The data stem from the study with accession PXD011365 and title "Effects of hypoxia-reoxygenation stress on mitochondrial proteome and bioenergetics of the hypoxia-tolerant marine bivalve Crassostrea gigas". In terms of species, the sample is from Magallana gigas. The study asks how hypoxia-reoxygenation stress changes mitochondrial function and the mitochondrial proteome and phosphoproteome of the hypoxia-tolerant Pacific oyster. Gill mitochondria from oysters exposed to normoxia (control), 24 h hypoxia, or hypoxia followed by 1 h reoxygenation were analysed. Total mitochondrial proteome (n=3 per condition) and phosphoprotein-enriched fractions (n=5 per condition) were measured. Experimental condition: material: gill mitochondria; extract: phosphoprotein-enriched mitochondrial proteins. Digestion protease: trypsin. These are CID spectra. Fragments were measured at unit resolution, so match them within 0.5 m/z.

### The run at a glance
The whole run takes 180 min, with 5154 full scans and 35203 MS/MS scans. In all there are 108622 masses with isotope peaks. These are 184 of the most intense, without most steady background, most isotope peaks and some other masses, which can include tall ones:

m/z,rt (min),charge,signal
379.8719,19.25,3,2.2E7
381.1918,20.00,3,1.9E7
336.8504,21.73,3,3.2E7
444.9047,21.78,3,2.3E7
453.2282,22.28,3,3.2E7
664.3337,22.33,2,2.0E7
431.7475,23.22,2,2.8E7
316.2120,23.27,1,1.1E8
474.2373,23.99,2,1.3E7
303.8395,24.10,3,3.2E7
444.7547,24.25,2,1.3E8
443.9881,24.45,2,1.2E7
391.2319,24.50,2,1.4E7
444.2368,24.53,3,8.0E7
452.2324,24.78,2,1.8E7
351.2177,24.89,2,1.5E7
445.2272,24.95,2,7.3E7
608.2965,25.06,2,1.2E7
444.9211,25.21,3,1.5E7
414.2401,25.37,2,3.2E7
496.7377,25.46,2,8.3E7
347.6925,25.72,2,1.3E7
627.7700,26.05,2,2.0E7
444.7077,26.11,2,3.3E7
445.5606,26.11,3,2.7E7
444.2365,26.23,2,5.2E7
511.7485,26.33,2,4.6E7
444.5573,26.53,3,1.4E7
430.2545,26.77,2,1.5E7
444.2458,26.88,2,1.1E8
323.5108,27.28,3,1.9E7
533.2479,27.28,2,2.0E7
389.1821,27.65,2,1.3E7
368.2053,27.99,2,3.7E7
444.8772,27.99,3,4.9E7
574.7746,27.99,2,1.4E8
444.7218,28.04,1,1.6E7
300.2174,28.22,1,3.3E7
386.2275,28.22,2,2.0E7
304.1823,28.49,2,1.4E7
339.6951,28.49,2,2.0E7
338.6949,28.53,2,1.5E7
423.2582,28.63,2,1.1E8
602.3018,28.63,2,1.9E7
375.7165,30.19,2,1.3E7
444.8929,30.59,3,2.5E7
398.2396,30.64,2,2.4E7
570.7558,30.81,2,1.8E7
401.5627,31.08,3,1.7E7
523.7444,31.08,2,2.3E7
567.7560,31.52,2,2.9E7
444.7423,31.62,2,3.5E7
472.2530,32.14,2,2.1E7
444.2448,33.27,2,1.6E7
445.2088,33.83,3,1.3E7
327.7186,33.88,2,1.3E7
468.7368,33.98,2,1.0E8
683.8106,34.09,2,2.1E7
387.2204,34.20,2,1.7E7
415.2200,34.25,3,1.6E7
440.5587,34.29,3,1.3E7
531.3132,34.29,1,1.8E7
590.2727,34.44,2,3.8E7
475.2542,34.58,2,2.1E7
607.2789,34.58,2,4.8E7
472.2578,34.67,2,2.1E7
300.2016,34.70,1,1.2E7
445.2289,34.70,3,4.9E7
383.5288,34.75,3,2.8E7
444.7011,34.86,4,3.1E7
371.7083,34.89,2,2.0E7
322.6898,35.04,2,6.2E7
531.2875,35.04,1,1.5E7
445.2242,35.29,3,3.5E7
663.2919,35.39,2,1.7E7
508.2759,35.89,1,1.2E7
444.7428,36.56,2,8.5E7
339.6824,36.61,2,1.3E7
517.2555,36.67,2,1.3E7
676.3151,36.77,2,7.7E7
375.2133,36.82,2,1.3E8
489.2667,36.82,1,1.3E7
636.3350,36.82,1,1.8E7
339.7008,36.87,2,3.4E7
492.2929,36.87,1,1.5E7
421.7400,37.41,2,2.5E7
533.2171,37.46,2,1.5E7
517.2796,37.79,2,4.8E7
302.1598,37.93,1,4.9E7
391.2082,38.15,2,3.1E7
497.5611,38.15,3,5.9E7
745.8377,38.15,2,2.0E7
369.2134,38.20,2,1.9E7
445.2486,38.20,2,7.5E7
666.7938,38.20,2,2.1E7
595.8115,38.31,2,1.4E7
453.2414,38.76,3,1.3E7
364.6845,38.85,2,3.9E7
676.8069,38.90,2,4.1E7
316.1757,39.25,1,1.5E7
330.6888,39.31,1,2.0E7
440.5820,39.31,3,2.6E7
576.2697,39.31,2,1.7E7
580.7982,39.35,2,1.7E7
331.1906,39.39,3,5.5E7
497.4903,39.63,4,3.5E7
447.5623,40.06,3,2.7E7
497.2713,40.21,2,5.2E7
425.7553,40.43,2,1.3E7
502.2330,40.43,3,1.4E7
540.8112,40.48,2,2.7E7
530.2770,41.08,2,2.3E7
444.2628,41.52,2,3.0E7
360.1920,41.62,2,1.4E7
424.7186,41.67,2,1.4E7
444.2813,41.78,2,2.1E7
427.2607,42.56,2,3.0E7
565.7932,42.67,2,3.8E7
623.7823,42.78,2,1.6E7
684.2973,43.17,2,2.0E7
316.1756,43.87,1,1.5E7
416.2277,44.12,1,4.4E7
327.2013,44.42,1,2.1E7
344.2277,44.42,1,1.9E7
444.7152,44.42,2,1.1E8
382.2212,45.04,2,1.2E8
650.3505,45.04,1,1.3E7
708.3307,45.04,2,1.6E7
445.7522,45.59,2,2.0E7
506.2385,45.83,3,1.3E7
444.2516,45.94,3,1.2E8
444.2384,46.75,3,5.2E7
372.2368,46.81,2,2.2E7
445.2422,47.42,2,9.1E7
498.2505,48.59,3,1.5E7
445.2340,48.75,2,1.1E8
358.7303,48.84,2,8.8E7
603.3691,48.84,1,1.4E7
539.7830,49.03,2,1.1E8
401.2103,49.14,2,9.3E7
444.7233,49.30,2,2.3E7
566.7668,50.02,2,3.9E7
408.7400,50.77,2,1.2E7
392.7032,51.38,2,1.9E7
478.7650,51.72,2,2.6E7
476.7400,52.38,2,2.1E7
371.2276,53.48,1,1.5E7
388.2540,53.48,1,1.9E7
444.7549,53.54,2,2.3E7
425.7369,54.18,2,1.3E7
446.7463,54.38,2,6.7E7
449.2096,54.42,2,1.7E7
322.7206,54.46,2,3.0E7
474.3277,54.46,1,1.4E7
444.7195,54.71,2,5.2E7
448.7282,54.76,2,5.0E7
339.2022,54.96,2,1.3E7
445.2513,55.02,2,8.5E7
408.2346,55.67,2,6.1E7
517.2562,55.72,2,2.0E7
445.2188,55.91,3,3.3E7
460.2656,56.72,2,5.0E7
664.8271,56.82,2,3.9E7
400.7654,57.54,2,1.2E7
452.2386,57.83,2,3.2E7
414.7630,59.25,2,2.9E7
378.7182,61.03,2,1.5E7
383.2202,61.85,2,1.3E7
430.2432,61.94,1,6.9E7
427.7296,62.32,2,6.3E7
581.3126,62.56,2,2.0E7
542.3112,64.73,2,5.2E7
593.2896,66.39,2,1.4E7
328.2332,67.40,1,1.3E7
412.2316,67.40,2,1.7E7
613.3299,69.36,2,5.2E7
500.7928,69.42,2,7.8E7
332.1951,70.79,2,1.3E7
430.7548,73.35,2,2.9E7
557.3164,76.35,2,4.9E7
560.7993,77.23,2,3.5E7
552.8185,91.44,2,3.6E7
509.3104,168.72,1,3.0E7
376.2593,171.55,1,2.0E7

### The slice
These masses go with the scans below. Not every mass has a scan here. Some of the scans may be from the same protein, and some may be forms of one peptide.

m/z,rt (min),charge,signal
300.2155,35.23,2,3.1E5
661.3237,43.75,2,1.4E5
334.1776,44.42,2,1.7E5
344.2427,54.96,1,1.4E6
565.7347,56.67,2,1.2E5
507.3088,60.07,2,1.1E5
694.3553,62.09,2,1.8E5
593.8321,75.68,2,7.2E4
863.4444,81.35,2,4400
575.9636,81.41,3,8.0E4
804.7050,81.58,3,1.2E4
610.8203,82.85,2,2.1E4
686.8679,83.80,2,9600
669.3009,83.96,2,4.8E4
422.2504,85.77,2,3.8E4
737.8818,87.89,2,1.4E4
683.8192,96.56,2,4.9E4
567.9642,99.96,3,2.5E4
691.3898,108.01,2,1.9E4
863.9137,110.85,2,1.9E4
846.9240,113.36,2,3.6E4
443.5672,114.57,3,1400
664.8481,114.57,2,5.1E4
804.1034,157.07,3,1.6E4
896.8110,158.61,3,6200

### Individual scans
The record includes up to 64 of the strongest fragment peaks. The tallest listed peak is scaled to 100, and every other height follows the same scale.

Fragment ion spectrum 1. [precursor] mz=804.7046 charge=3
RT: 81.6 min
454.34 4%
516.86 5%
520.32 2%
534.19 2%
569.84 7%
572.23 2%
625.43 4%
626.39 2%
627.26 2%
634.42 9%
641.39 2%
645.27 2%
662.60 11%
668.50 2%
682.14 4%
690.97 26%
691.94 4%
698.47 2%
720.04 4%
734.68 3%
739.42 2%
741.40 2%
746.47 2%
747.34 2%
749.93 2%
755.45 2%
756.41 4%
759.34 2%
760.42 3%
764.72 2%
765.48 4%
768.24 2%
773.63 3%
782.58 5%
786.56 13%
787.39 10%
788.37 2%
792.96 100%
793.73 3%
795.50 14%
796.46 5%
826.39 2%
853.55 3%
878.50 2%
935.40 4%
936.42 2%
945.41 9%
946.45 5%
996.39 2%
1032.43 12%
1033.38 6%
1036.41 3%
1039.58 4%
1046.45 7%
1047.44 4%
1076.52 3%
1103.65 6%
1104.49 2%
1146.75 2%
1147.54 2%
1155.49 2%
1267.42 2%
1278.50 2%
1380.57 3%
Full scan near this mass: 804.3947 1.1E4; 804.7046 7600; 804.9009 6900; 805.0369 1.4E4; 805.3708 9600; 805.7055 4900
Peak annotations: b13++ (690.97); y9+ (1032.43); b12++ (634.42); b11++ (569.84); b20++ (1103.65); y9+ 13C (1033.38); y9++ (516.86); y8+ (935.40); b13+ (1380.57); y8+ 13C (936.42); b12+ (1267.42)
Matches:
#1 SSHQANPGEMVEIPLNEDEKST, 90%

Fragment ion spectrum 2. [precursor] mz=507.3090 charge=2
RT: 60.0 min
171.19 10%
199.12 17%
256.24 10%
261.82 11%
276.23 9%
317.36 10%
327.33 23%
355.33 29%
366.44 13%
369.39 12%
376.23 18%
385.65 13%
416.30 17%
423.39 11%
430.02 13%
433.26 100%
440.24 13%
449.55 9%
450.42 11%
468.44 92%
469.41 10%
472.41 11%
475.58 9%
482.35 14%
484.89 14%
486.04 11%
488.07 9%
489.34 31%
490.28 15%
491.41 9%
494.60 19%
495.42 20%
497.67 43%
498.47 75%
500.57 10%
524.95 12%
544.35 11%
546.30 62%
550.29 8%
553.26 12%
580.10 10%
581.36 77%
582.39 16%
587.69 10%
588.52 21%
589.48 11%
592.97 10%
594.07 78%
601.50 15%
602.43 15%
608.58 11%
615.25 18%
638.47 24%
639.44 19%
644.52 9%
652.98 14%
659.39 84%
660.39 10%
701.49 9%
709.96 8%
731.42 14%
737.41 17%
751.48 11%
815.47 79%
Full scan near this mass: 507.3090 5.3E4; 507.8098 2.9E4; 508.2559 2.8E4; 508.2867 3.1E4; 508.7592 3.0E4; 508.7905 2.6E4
Peak annotations: y4+ (433.26); b5+ (468.44); y6+ (659.39); y8+ (815.47); b6+ (581.36); parent-H2O++ (498.47); y5+ (546.30); b4+ (355.33); b7+ (638.47); y3+ (376.23); b2+ (199.12); b6+ 13C (582.39); a2+ (171.19); b5+ 13C (469.41); b3+ (256.24); y6+ 13C (660.39)
Matches:
#1 VVGVLLGSNR, 99%

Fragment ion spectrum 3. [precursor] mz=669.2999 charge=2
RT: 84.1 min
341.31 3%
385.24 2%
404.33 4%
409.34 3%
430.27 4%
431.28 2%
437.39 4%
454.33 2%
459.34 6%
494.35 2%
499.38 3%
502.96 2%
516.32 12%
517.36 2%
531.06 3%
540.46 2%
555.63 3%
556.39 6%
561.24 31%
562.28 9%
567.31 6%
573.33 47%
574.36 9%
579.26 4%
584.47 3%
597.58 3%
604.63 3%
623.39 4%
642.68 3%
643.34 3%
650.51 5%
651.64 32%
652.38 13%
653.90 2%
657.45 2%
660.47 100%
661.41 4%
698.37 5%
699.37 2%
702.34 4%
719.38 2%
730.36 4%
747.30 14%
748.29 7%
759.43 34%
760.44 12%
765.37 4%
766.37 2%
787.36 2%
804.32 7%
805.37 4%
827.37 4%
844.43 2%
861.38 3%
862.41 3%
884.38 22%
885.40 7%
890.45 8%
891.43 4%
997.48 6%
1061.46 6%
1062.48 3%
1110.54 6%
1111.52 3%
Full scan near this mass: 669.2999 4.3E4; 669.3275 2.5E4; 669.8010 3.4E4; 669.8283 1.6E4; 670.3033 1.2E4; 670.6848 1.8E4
Peak annotations: parent-H2O++ (660.47); y6+ (573.33); y7+ (759.43); b5-H2O+ (561.24); b6-H2O+ (747.30); y5+ (516.32); y7+ 13C (760.44); y6+ 13C (574.36); y8+ (890.45); b7-H2O+ (804.32); y4+ (459.34); y6-NH3+ (556.39); y10+ (1061.46); b4-H2O+ (430.27); b6+ (765.37); b5+ (579.26); y8+ 13C (891.43); b8-H2O+ (861.38); y5-NH3+ (499.38); y10+ 13C (1062.48); y5+ 13C (517.36); b6+ 13C (766.37)
Matches:
#1 EFGNMWGGPSQK, 99%

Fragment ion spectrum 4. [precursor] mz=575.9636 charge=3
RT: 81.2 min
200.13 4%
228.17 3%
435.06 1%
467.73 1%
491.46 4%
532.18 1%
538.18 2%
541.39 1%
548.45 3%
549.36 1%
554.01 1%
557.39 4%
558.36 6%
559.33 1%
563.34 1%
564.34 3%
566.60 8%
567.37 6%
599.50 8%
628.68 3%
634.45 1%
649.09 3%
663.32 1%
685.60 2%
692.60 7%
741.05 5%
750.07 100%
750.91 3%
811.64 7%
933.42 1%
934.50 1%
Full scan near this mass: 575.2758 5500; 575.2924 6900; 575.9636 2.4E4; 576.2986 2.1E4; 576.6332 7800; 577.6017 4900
Peak annotations: y13++ (750.07); y10++ (599.50); y12++ (692.60); y13-H2O++ (741.05); y8++ (491.46); a2+ (200.13); y4+ (557.39); b2+ (228.17); y11++ (649.09)
Matches:
#1 NIDSVTDLPVDPERR, 99%

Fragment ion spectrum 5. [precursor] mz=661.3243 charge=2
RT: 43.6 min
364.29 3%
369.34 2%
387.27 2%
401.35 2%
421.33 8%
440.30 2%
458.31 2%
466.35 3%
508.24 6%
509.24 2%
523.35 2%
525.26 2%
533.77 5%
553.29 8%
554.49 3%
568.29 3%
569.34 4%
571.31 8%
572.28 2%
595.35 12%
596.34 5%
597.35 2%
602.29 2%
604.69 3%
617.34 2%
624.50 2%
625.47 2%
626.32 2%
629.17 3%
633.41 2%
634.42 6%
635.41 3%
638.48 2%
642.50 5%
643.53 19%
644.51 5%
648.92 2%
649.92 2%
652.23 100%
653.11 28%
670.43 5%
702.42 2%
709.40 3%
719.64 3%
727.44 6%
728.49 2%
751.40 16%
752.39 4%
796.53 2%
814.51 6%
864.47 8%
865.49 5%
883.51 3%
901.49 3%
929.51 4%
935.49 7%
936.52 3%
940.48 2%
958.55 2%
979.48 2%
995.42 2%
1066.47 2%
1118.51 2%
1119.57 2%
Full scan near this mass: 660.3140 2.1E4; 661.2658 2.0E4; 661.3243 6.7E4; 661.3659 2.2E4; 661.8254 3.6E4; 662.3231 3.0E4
Peak annotations: y8+ (751.40); y6+ (595.35); y9+ (864.47); b6+ (571.31); y4+ (421.33); b6-H2O+ (553.29); y10+ (935.49); b8+ (727.44); b9+ (814.51); y5+ (508.24); y6+ 13C (596.34); y9+ 13C (865.49); b7+ (670.43); y8+ 13C (752.39); b10-H2O+ (883.51); b8-H2O+ (709.40); y3+ (364.29); b10+ (901.49); y12++ (568.29); y10+ 13C (936.52); b5-H2O+ (440.30); b12+ (1118.51); b11-H2O+ (940.48); b9-H2O+ (796.53); b6+ 13C (572.28); b8+ 13C (728.49); b11+ (958.55); b5+ (458.31); b12+ 13C (1119.57); b4+ (387.27); y5+ 13C (509.24)
Matches:
#1 GETVALVGSSGC[+57.0215]GK, 99%

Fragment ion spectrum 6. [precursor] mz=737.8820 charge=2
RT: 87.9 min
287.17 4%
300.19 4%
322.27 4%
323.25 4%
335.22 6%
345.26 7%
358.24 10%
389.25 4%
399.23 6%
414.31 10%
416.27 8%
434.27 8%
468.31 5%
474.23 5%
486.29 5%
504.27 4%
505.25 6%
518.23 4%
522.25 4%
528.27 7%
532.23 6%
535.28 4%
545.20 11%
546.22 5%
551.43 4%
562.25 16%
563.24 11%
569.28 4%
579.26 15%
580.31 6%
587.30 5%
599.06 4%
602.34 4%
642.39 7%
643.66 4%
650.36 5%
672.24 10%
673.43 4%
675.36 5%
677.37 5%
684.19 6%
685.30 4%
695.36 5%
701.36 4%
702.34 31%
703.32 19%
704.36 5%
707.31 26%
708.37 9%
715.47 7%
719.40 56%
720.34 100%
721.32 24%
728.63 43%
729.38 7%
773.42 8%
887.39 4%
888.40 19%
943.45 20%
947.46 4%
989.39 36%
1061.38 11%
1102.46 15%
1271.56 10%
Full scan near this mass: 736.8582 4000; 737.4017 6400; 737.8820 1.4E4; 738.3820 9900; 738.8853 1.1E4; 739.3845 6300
Peak annotations: parent-H2O++ (728.63); y9+ (989.39); b7+ (702.34); y8+ (888.40); y10+ (1102.46); b10+ (1061.38); y4+ (414.31); b12+ (1271.56); y7+ (773.42); y6+ (642.39); a4+ (345.26); y5+ (528.27); b5+ (486.29); b5-H2O+ (468.31); b6+ (587.30); b6-H2O+ (569.28); b9+ (947.46); y3-NH3+ (300.19)
Matches:
#1 TSALLTDMNNPIGK, 99%

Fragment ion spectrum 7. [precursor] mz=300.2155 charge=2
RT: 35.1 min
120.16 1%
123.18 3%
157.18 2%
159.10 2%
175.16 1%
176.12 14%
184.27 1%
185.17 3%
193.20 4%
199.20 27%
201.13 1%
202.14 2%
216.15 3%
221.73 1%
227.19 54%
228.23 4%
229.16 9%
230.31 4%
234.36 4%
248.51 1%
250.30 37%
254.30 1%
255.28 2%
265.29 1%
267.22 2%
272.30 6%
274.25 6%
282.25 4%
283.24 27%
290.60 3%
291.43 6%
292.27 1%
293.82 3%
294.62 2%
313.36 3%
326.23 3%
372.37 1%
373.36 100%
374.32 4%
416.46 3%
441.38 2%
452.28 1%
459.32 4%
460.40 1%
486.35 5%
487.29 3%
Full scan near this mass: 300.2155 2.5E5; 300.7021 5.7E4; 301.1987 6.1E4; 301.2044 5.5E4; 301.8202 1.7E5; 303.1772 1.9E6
Peak annotations: none made
Matches: not identified

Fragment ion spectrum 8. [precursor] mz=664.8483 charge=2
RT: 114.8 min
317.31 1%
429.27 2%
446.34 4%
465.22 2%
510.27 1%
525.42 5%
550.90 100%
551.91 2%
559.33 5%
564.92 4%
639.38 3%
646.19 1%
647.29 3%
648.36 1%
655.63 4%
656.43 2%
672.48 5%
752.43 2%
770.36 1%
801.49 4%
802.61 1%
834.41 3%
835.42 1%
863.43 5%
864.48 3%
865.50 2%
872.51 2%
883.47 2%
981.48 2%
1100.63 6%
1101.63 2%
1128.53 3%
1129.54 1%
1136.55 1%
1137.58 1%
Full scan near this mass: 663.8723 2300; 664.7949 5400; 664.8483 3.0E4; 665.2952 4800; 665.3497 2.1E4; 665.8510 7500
Peak annotations: y10++ (550.90); y10+ (1100.63); y6+ (672.48); y5+ (559.33); y4+ (446.34); y7+ (801.49); b6-H2O+ (639.38); y8+ (872.51); b7-H2O+ (752.43); y10+ 13C (1101.63); b8+ (883.47); b5-H2O+ (510.27); b11-H2O+ (1136.55); y7+ 13C (802.61)
Matches:
#1 EVPMAEIIEAAR, 99%

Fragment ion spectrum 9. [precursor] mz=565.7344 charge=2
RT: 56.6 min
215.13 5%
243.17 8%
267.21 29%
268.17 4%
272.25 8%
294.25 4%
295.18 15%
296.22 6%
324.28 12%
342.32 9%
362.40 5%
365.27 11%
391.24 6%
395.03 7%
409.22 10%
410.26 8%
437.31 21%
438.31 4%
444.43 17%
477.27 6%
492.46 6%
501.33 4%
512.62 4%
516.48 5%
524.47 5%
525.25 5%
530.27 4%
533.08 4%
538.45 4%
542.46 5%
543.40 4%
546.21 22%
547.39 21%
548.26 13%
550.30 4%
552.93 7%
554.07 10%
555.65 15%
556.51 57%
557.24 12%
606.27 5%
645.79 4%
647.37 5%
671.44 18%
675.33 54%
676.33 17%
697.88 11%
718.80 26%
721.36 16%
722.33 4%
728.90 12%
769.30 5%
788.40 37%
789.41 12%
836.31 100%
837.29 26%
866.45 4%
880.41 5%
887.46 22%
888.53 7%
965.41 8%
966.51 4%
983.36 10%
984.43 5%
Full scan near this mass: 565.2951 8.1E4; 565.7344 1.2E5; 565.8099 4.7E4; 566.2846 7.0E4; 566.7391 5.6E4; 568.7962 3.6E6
Peak annotations: y8+ (836.31); parent-H2O++ (556.51); a2+ (267.21); y8+ 13C (837.29); y7+ (721.36); b2+ (295.18); y9+ (983.36); y3-H2O+ (243.17); y9-H2O+ (965.41); y5+ (477.27); b6+ (769.30); b4+ (525.25); y4+ (362.40); y6+ (606.27); y7+ 13C (722.33)
Matches:
#1 FFDDEDTGGK, 99%

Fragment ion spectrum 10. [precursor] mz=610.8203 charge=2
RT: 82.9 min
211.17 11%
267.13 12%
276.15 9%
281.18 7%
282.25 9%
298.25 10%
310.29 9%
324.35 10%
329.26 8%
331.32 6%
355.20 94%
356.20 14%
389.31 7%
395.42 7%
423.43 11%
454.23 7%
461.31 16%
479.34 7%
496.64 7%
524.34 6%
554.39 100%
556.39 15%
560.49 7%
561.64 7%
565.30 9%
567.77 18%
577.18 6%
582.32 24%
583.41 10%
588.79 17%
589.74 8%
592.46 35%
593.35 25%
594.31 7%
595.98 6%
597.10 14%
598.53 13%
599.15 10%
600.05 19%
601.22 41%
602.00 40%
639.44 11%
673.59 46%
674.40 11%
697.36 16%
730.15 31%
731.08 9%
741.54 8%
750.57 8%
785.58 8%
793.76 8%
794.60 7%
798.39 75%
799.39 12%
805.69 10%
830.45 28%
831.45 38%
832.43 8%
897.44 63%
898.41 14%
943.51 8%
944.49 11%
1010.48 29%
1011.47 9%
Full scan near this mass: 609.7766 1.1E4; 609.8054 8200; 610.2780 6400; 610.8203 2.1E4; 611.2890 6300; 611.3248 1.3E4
Peak annotations: y9++ (554.39); y6+ (798.39); y7+ (897.44); y8+ (1010.48); y4+ (582.32); y5+ (697.36); y7+ 13C (898.41); y6+ 13C (799.39); b2+ (211.17); b6+ (639.44); b4+ (423.43); y4+ 13C (583.41); b3+ (324.35); y8+ 13C (1011.47); y4-NH3+ (565.30); b7-NH3+ (750.57); a4+ (395.42); y3+ (454.23); b5+ (524.34)
Matches:
#1 LPIVTDQFC[+57.0215]K, 99%

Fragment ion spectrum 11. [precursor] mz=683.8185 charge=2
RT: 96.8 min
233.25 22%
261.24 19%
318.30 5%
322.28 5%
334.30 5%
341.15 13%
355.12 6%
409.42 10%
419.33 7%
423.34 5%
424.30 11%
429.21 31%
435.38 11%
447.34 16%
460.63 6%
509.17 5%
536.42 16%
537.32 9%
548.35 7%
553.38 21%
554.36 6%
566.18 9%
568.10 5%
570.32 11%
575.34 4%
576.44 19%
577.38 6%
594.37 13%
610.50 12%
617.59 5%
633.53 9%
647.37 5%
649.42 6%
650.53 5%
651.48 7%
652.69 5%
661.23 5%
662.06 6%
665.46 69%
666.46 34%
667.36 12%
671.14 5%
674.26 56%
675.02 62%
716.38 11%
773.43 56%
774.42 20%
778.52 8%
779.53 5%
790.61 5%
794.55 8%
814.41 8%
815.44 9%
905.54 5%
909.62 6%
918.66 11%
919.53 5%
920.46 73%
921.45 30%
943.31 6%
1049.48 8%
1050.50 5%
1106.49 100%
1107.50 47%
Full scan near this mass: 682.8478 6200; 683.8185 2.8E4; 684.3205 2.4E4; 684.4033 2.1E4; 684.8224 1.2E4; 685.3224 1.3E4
Peak annotations: y9+ (1106.49); y7+ (920.46); parent-H2O++ (675.02); y6+ (773.43); y9+ 13C (1107.50); b4-H2O+ (429.21); y7+ 13C (921.45); a2+ (233.25); y4+ (553.38); y6+ 13C (774.42); b5-H2O+ (576.44); b2+ (261.24); b4+ (447.34); b5+ (594.37); y10++ (610.50); y5+ (716.38); y3+ (424.30); b7+ (814.41); y8+ (1049.48); b6+ (651.48); a4+ (419.33); y4+ 13C (554.36); b3+ (318.30); y8+ 13C (1050.50)
Matches:
#1 FLGEFGYENYK, 99%

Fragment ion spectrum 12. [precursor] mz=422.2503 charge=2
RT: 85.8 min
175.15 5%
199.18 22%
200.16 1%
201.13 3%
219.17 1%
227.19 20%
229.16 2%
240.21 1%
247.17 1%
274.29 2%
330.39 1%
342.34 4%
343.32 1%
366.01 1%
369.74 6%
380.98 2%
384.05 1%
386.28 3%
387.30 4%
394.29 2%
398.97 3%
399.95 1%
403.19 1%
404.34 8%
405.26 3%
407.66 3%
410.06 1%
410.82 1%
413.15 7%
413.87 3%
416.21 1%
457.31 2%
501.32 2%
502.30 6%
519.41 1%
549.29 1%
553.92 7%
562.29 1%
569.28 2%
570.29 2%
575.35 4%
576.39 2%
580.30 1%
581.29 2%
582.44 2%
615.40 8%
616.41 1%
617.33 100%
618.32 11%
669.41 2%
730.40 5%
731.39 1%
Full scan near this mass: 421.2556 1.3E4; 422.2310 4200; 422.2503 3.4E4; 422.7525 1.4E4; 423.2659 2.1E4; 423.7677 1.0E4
Peak annotations: y5+ (617.33); a2+ (199.18); b2+ (227.19); y5+ 13C (618.32); y4+ (502.30); y6+ (730.40); y1+ (175.15); y3+ (387.30); b3+ (342.34); y2+ (274.29); y6+ 13C (731.39)
Matches:
#1 LLDDLVR, 99%

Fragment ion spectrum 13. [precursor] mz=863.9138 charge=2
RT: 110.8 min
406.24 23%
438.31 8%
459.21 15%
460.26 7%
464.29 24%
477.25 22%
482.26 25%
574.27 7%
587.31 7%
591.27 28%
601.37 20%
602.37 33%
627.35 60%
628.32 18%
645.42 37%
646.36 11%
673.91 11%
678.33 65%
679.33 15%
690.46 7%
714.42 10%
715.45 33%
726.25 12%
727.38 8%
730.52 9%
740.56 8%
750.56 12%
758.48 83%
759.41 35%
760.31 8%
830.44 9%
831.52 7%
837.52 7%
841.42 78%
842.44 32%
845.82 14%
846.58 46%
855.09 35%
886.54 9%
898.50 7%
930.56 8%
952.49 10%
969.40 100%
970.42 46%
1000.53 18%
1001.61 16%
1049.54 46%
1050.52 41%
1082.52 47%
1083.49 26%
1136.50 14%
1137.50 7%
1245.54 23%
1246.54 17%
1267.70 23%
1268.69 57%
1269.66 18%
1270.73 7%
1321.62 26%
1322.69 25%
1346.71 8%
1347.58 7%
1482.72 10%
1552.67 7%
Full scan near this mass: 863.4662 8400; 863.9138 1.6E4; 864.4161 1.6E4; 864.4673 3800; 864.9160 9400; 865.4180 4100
Peak annotations: y8+ (969.40); b7+ (758.48); y7+ (841.42); y6+ (678.33); b6-H2O+ (627.35); y9+ (1082.52); b9+ (1049.54); y8+ 13C (970.42); b6+ (645.42); parent-H2O++ (855.09); b7+ 13C (759.41); y7+ 13C (842.44); y5+ (591.27); b12+ (1321.62); y9+ 13C (1083.49); b5+ (482.26); b12+ 13C (1322.69); b5-H2O+ (464.29); y10+ (1245.54); y3+ (406.24); y4+ (477.25); y10+ 13C (1246.54); y6+ 13C (679.33); y4-H2O+ (459.21); b10+ (1136.50); b6+ 13C (646.36); y11++ (673.91); y8-NH3+ (952.49); y12++ (730.52); b8+ (886.54); y11+ (1346.71); b7-H2O+ (740.56); b10+ 13C (1137.50); y5-NH3+ (574.27); y11+ 13C (1347.58); b14+ (1552.67)
Matches:
#1 [-17.0265]-QVGLTYIQYSNAC[+57.0215]AR, 99%

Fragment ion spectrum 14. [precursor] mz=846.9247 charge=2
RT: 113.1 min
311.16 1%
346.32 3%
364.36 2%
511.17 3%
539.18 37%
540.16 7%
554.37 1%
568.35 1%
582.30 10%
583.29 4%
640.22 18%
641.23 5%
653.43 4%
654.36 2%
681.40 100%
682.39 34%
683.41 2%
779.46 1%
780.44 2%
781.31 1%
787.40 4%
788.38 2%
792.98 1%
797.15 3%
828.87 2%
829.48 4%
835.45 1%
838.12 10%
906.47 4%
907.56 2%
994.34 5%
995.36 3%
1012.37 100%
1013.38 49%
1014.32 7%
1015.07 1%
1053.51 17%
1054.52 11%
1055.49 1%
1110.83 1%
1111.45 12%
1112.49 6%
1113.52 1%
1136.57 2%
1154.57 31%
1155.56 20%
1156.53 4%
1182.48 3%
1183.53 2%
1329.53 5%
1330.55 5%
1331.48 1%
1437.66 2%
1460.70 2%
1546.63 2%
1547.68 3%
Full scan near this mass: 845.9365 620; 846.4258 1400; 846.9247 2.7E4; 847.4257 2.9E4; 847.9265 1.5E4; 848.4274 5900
Peak annotations: b6+ (681.40); y10+ (1012.37); y10+ 13C (1013.38); y5+ (539.18); b6+ 13C (682.39); b11+ (1154.57); b11+ 13C (1155.56); y6+ (640.22); b10+ (1053.51); y11+ (1111.45); b10+ 13C (1054.52); b5+ (582.30); parent-H2O++ (838.12); y5+ 13C (540.16); y11+ 13C (1112.49); y10-H2O+ (994.34); y13+ (1329.53); y6+ 13C (641.23); y13+ 13C (1330.55); b9+ (906.47); y7+ (787.40); a6+ (653.43); b5+ 13C (583.29); b4+ (511.17); y12+ (1182.48); b3-H2O+ (346.32); b9+ 13C (907.56); b3+ (364.36); b15+ (1546.63); y12+ 13C (1183.53); y7+ 13C (788.38); b11-H2O+ (1136.57); b8+ (835.45)
Matches:
#1 HIIFAVPGAFTPGC[+47.9847]SK, 85%
#2 anything else, 15%

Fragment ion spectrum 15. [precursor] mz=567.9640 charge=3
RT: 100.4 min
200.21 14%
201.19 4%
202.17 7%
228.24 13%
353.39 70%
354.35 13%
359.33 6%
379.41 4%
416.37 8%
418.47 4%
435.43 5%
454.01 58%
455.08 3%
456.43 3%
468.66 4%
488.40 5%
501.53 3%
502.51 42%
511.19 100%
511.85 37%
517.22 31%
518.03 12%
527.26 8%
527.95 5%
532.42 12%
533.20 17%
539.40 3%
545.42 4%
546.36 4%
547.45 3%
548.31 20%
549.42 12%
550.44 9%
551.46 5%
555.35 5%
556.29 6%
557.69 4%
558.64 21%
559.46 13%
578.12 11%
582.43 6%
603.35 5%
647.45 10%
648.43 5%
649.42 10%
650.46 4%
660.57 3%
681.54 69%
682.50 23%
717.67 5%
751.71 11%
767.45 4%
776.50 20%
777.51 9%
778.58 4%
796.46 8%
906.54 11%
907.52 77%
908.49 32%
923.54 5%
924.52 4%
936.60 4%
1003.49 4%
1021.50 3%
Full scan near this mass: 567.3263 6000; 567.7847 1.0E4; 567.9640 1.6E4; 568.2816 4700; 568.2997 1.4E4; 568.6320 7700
Compared with scan 14, the neutral mass is about 9.04 Da heavier. The peaks in common include that scan's b5+, b6+ and b9+. Moved by the same mass: scan 14's y5+ to 548.31, y6+ to 649.42, y7+ to 796.46, y10+ to 1021.50.
Peak annotations: y10++ or b4+ (511.19); b6+ (681.54); b9++ (454.01); y10-H2O++ (502.51); b6+ 13C (682.50); y5+ (548.31); b9+ (906.54); b11++ (578.12); y6+ (649.42); b10++ (527.26); y7+ (796.46); b5+ (582.43); y6+ 13C (650.46); b8++ (418.47); y10+ (1021.50)
Matches:
#1 HIIFAVPGAFTPGC[+57.0215]SK, 99%

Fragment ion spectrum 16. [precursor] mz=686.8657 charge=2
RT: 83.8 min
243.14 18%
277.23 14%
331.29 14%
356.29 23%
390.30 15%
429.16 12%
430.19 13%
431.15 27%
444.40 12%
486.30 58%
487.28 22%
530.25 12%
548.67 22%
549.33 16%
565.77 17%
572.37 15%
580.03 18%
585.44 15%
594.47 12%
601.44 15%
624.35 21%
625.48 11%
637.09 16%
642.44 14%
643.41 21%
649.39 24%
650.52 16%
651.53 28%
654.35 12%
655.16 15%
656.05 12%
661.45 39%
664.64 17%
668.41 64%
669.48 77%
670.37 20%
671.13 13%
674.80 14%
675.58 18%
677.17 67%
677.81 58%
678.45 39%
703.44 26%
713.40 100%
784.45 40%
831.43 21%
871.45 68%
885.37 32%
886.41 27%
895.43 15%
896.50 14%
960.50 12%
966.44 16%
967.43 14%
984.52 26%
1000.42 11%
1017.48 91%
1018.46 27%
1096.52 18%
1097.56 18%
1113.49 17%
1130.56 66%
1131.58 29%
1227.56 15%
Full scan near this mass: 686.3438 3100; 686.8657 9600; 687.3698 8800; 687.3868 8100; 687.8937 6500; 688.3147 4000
Peak annotations: y10+ (1017.48); y11+ (1130.56); parent-H2O++ (677.81); y11+ 13C (1131.58); y10+ 13C (1018.46); y7+ (703.44); b3+ or y3-NH3+ (356.29); y8+ (831.43); b2+ or y2-NH3+ (243.14); b11-NH3+ (1096.52); b11+ (1113.49); y11++ (565.77); y9+ (960.50); y4+ (444.40); b10+ (1000.42)
Matches:
#1 NQIGEQGMAAILK, 98%

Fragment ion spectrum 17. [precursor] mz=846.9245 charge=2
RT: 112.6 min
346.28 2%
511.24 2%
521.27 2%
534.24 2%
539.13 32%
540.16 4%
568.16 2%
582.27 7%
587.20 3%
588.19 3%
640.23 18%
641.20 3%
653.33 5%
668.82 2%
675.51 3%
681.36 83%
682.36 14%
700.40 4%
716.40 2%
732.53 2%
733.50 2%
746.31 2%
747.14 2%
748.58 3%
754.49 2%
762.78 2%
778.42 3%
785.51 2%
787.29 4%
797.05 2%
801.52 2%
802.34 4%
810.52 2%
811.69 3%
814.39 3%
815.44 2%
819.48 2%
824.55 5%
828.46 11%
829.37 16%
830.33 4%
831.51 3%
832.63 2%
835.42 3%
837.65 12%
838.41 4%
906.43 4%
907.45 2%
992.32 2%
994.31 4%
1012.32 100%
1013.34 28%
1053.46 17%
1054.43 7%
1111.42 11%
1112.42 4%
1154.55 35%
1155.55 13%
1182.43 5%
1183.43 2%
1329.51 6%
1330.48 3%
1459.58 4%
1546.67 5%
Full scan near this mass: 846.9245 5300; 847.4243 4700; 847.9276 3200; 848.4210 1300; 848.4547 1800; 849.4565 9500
The same precursor as scan 14 and at about the same time. Recurring here: scan 14's b15+, y5+, y6+, y7+, y10+, y11+, y12+ and y13+.
Peak annotations: y10+ (1012.32); b6+ (681.36); b11+ (1154.55); y5+ (539.13); y10+ 13C (1013.34); y6+ (640.23); b10+ (1053.46); b6+ 13C (682.36); b11+ 13C (1155.55); parent-H2O++ (837.65); y11+ (1111.42); b5+ (582.27); b10+ 13C (1054.43); y13+ (1329.51); y12+ (1182.43); a6+ (653.33); b15+ (1546.67); b9+ (906.43); y10-H2O+ (994.31); y7+ (787.29); y11+ 13C (1112.42); b14+ (1459.58); y5+ 13C (540.16); b7+ (778.42); y13+ 13C (1330.48); b8+ (835.42); y6+ 13C (641.20); b9+ 13C (907.45); b4+ (511.24); y12+ 13C (1183.43)
Matches:
#1 HIIFAVPGAFTPGC[+47.9847]SK, 85%
#2 anything else, 15%

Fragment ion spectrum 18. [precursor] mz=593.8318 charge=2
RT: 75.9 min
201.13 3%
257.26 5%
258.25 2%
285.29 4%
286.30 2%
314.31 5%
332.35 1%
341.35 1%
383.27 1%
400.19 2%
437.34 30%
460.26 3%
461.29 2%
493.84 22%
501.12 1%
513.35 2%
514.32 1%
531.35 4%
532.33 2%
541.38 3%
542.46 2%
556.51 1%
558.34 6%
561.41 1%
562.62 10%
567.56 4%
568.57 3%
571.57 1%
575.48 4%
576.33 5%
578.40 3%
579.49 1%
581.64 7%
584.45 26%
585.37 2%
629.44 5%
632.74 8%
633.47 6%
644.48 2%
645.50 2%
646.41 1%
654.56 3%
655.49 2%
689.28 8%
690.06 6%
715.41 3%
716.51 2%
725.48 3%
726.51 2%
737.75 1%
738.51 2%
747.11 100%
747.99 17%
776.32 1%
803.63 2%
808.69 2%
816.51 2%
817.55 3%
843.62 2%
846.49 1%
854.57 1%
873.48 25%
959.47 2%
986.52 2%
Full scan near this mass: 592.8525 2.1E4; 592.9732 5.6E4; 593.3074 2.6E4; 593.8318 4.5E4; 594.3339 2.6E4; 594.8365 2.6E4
Peak annotations: y8++ (437.34); y8+ (873.48); y9++ (493.84); b3+ (314.31); y2-H2O+ (285.29); b2+ (201.13); y9+ (986.52); b7+ (726.51)
Matches:
#1 TVLPFAPASQR, 98%

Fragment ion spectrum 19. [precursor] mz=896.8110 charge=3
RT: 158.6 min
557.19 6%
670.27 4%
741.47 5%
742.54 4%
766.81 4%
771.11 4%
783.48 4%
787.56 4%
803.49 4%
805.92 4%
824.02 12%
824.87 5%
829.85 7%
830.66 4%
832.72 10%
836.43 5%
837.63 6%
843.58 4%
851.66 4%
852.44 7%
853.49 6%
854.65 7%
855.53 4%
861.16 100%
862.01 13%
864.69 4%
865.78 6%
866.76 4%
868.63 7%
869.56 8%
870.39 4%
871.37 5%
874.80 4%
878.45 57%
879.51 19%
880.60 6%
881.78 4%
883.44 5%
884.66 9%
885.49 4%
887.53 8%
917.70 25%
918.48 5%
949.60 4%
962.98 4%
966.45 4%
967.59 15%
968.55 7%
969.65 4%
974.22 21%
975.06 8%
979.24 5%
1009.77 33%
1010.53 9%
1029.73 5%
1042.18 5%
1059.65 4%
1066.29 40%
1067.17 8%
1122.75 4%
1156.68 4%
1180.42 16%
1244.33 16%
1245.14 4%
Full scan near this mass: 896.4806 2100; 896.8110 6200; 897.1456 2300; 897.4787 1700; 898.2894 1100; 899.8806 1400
Peak annotations: none made
Matches: not identified

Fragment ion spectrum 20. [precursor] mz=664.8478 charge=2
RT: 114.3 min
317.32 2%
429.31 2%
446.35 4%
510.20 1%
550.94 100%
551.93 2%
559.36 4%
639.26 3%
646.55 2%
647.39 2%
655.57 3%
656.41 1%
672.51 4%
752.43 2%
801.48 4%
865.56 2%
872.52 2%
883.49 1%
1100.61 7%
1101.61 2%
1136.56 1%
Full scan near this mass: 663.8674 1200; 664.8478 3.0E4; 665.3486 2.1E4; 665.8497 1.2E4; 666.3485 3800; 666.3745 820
The same precursor as scan 8. The peaks in common include scan 8's b8+, y4+, y5+, y6+, y7+, y8+, y10+ and y10++.
Peak annotations: y10++ (550.94); y10+ (1100.61); y5+ (559.36); y6+ (672.51); y4+ (446.35); y7+ (801.48); b6-H2O+ (639.26); b7-H2O+ (752.43); y10+ 13C (1101.61); y8+ (872.52); b8-H2O+ (865.56); y3+ (317.32); b8+ (883.49); b11-H2O+ (1136.56)
Matches:
#1 EVPMAEIIEAAR, 99%

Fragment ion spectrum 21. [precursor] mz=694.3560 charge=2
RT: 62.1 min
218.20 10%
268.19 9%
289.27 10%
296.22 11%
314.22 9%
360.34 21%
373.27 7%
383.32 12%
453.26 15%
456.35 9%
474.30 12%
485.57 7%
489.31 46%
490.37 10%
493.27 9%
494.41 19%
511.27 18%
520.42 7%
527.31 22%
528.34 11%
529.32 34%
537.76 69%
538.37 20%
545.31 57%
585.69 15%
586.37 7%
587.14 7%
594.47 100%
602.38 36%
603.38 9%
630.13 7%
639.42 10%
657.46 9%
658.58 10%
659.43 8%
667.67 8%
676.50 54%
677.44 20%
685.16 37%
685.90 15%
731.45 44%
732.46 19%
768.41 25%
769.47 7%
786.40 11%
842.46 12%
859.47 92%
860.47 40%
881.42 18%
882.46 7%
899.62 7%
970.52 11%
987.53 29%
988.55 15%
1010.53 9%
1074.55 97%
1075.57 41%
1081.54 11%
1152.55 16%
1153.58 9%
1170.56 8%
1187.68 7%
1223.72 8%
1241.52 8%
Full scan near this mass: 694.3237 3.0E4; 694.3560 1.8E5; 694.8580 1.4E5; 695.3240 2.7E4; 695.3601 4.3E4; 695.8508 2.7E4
Peak annotations: y11++ (594.47); y10+ (1074.55); y8+ (859.47); y10++ (537.76); y5+ (489.31); y7+ (731.45); y10+ 13C (1075.57); y8+ 13C (860.47); parent-H2O++ (685.16); y6+ (602.38); b5+ (529.32); y9+ (987.53); b7-H2O+ (768.41); y4+ (360.34); y7+ 13C (732.46); y9++ (494.41); b5-H2O+ (511.27); b8-H2O+ (881.42); b11-H2O+ (1152.55); y9+ 13C (988.55); y8-NH3+ (842.46); b4-H2O+ (383.32); b3-H2O+ (296.22); b10-H2O+ (1081.54); b7+ (786.40); y9-NH3+ (970.52); y5+ 13C (490.37); b6-H2O+ (639.42); y2+ (218.20); y3+ (289.27); b6+ (657.46); b9-H2O+ (1010.53); y6+ 13C (603.38); b3+ (314.22); b11+ (1170.56); b12-H2O+ (1223.72); a4+ (373.27); y12++ (630.13); b8+ (899.62); y11+ (1187.68)
Matches:
#1 EAISQQEIEAAAK, 99%

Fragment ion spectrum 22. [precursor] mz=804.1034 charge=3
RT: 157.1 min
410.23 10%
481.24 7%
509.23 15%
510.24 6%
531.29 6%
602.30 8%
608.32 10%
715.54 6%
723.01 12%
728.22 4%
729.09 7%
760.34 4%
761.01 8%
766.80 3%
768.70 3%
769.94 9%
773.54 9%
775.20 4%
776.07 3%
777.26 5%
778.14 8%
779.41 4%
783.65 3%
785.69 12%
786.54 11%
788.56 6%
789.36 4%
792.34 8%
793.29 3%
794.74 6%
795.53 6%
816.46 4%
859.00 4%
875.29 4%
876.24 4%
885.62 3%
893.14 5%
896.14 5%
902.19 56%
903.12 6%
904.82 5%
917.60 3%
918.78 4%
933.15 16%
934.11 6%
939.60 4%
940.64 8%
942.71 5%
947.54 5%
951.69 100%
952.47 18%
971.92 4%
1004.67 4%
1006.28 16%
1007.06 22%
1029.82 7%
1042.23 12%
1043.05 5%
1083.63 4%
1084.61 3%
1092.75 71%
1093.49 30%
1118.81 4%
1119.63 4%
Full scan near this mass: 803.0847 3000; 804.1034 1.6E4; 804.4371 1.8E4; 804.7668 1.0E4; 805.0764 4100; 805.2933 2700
Peak annotations: y17++ (951.69); y16++ (902.19); b5+ (509.23); b4+ (410.23); b6+ (608.32); y5+ (602.30); y6+ (715.54); y4+ (531.29); b5+ 13C (510.24); y7+ (816.46); y8+ (917.60)
Matches:
#1 [-17.0265]-QQIGVVSQEPILFATTIAENIR, 99%

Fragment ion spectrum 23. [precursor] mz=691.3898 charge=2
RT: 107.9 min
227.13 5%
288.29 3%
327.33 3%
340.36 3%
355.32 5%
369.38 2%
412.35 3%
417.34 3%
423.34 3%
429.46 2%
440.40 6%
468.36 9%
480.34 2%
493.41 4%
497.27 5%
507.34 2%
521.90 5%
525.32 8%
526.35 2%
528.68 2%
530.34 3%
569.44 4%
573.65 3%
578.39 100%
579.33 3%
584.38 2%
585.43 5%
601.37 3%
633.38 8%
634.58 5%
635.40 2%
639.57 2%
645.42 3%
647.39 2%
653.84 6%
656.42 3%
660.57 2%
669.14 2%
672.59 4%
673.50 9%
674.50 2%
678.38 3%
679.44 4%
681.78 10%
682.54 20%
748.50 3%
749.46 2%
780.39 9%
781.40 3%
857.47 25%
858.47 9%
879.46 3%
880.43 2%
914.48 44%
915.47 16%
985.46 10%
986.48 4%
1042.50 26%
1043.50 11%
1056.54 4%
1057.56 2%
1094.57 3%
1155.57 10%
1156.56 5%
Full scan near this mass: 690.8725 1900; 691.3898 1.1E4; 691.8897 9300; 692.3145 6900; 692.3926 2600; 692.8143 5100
Peak annotations: y11++ (578.39); y8+ (914.48); y10+ (1042.50); y7+ (857.47); parent-H2O++ (682.54); y8+ 13C (915.47); y10+ 13C (1043.50); y11+ (1155.57); y9+ (985.46); y7+ 13C (858.47); b5+ (468.36); b6+ (525.32); a5+ (440.40); y11+ 13C (1156.56); b2+ (227.13); y9+ 13C (986.48); b3+ (340.36); y3+ (417.34); y5+ (645.42); y4+ (530.34); y2+ (288.29); b11+ (1094.57); b6-H2O+ (507.34); b6+ 13C (526.35)
Matches:
#1 LILGAGPDDIELR, 99%

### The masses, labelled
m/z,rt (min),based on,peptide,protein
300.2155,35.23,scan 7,no label,-
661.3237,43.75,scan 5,GETVALVGSSGC[+57.0215]GK,Multidrug resistance protein 1 (A0A8W8MIK6)
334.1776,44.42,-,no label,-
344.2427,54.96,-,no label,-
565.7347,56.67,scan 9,FFDDEDTGGK,Peptidase S54 rhomboid domain-containing protein (A0A8W8KQF2)
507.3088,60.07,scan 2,VVGVLLGSNR,26S proteasome non-ATPase regulatory subunit 7 (K1Q9Z6)
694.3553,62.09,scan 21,EAISQQEIEAAAK,Multidrug resistance protein 1 (A0A8W8MIK6)
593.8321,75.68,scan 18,TVLPFAPASQR,Cytoplasmic FMR1-interacting protein (A0A8W8L903)
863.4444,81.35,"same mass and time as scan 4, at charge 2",NIDSVTDLPVDPERR,Uncharacterized protein (K1P7Q3)
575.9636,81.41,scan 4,NIDSVTDLPVDPERR,Uncharacterized protein (K1P7Q3)
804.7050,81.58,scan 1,SSHQANPGEMVEIPLNEDEKST,Uncharacterized protein (K1P7Q3)
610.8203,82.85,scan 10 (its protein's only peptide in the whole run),LPIVTDQFC[+57.0215]K,Caspase family p20 domain-containing protein (A0A8W8KU03) (rests on one peptide)
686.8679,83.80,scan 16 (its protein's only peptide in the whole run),NQIGEQGMAAILK,Leucine-rich repeat-containing protein 71 (A0A8W8NVW0) (rests on one peptide)
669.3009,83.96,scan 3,EFGNMWGGPSQK,Peptidase S54 rhomboid domain-containing protein (A0A8W8KQF2)
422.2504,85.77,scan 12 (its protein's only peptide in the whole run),LLDDLVR,CARD domain-containing protein (A0A8W8NS54) (rests on one peptide)
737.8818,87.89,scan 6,TSALLTDMNNPIGK,Thymidine phosphorylase (A0A8W8J1Q4)
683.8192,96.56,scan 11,FLGEFGYENYK,Opioid growth factor receptor-like protein 1 (K1PR74)
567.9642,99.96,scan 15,HIIFAVPGAFTPGC[+57.0215]SK,Peroxiredoxin-5 (K1R7F8)
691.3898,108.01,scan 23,LILGAGPDDIELR,Peptidase S54 rhomboid domain-containing protein (A0A8W8KQF2)
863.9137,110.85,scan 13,[-17.0265]-QVGLTYIQYSNAC[+57.0215]AR,"ATP synthase subunit epsilon, mitochondrial (A0A8W8LH83)"
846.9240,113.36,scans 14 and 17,HIIFAVPGAFTPGC[+47.9847]SK,Peroxiredoxin-5 (K1R7F8)
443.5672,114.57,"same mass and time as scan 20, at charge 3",EVPMAEIIEAAR,Multidrug resistance protein 1 (A0A8W8MIK6)
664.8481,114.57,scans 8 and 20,EVPMAEIIEAAR,Multidrug resistance protein 1 (A0A8W8MIK6)
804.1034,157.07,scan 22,[-17.0265]-QQIGVVSQEPILFATTIAENIR,Multidrug resistance protein 1 (A0A8W8MIK6)
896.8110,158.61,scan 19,no label,-

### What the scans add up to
- Scans 1 and 4: 2 peptides of Uncharacterized protein (CGI_10007697, K1P7Q3, Magallana gigas). These scans cover residues 168-182 and 186-207 of its 250 residues.
- Scans 3, 9 and 23: 3 peptides of Peptidase S54 rhomboid domain-containing protein (A0A8W8KQF2, Magallana gigas). These scans cover residues 142-151, 170-182 and 288-299 of its 1146 residues.
- Scans 5, 8, 20, 21 and 22: 4 peptides of Multidrug resistance protein 1 (A0A8W8MIK6, Magallana gigas). These scans cover residues 503-516, 551-572, 576-588 and 1229-1240 of its 1370 residues.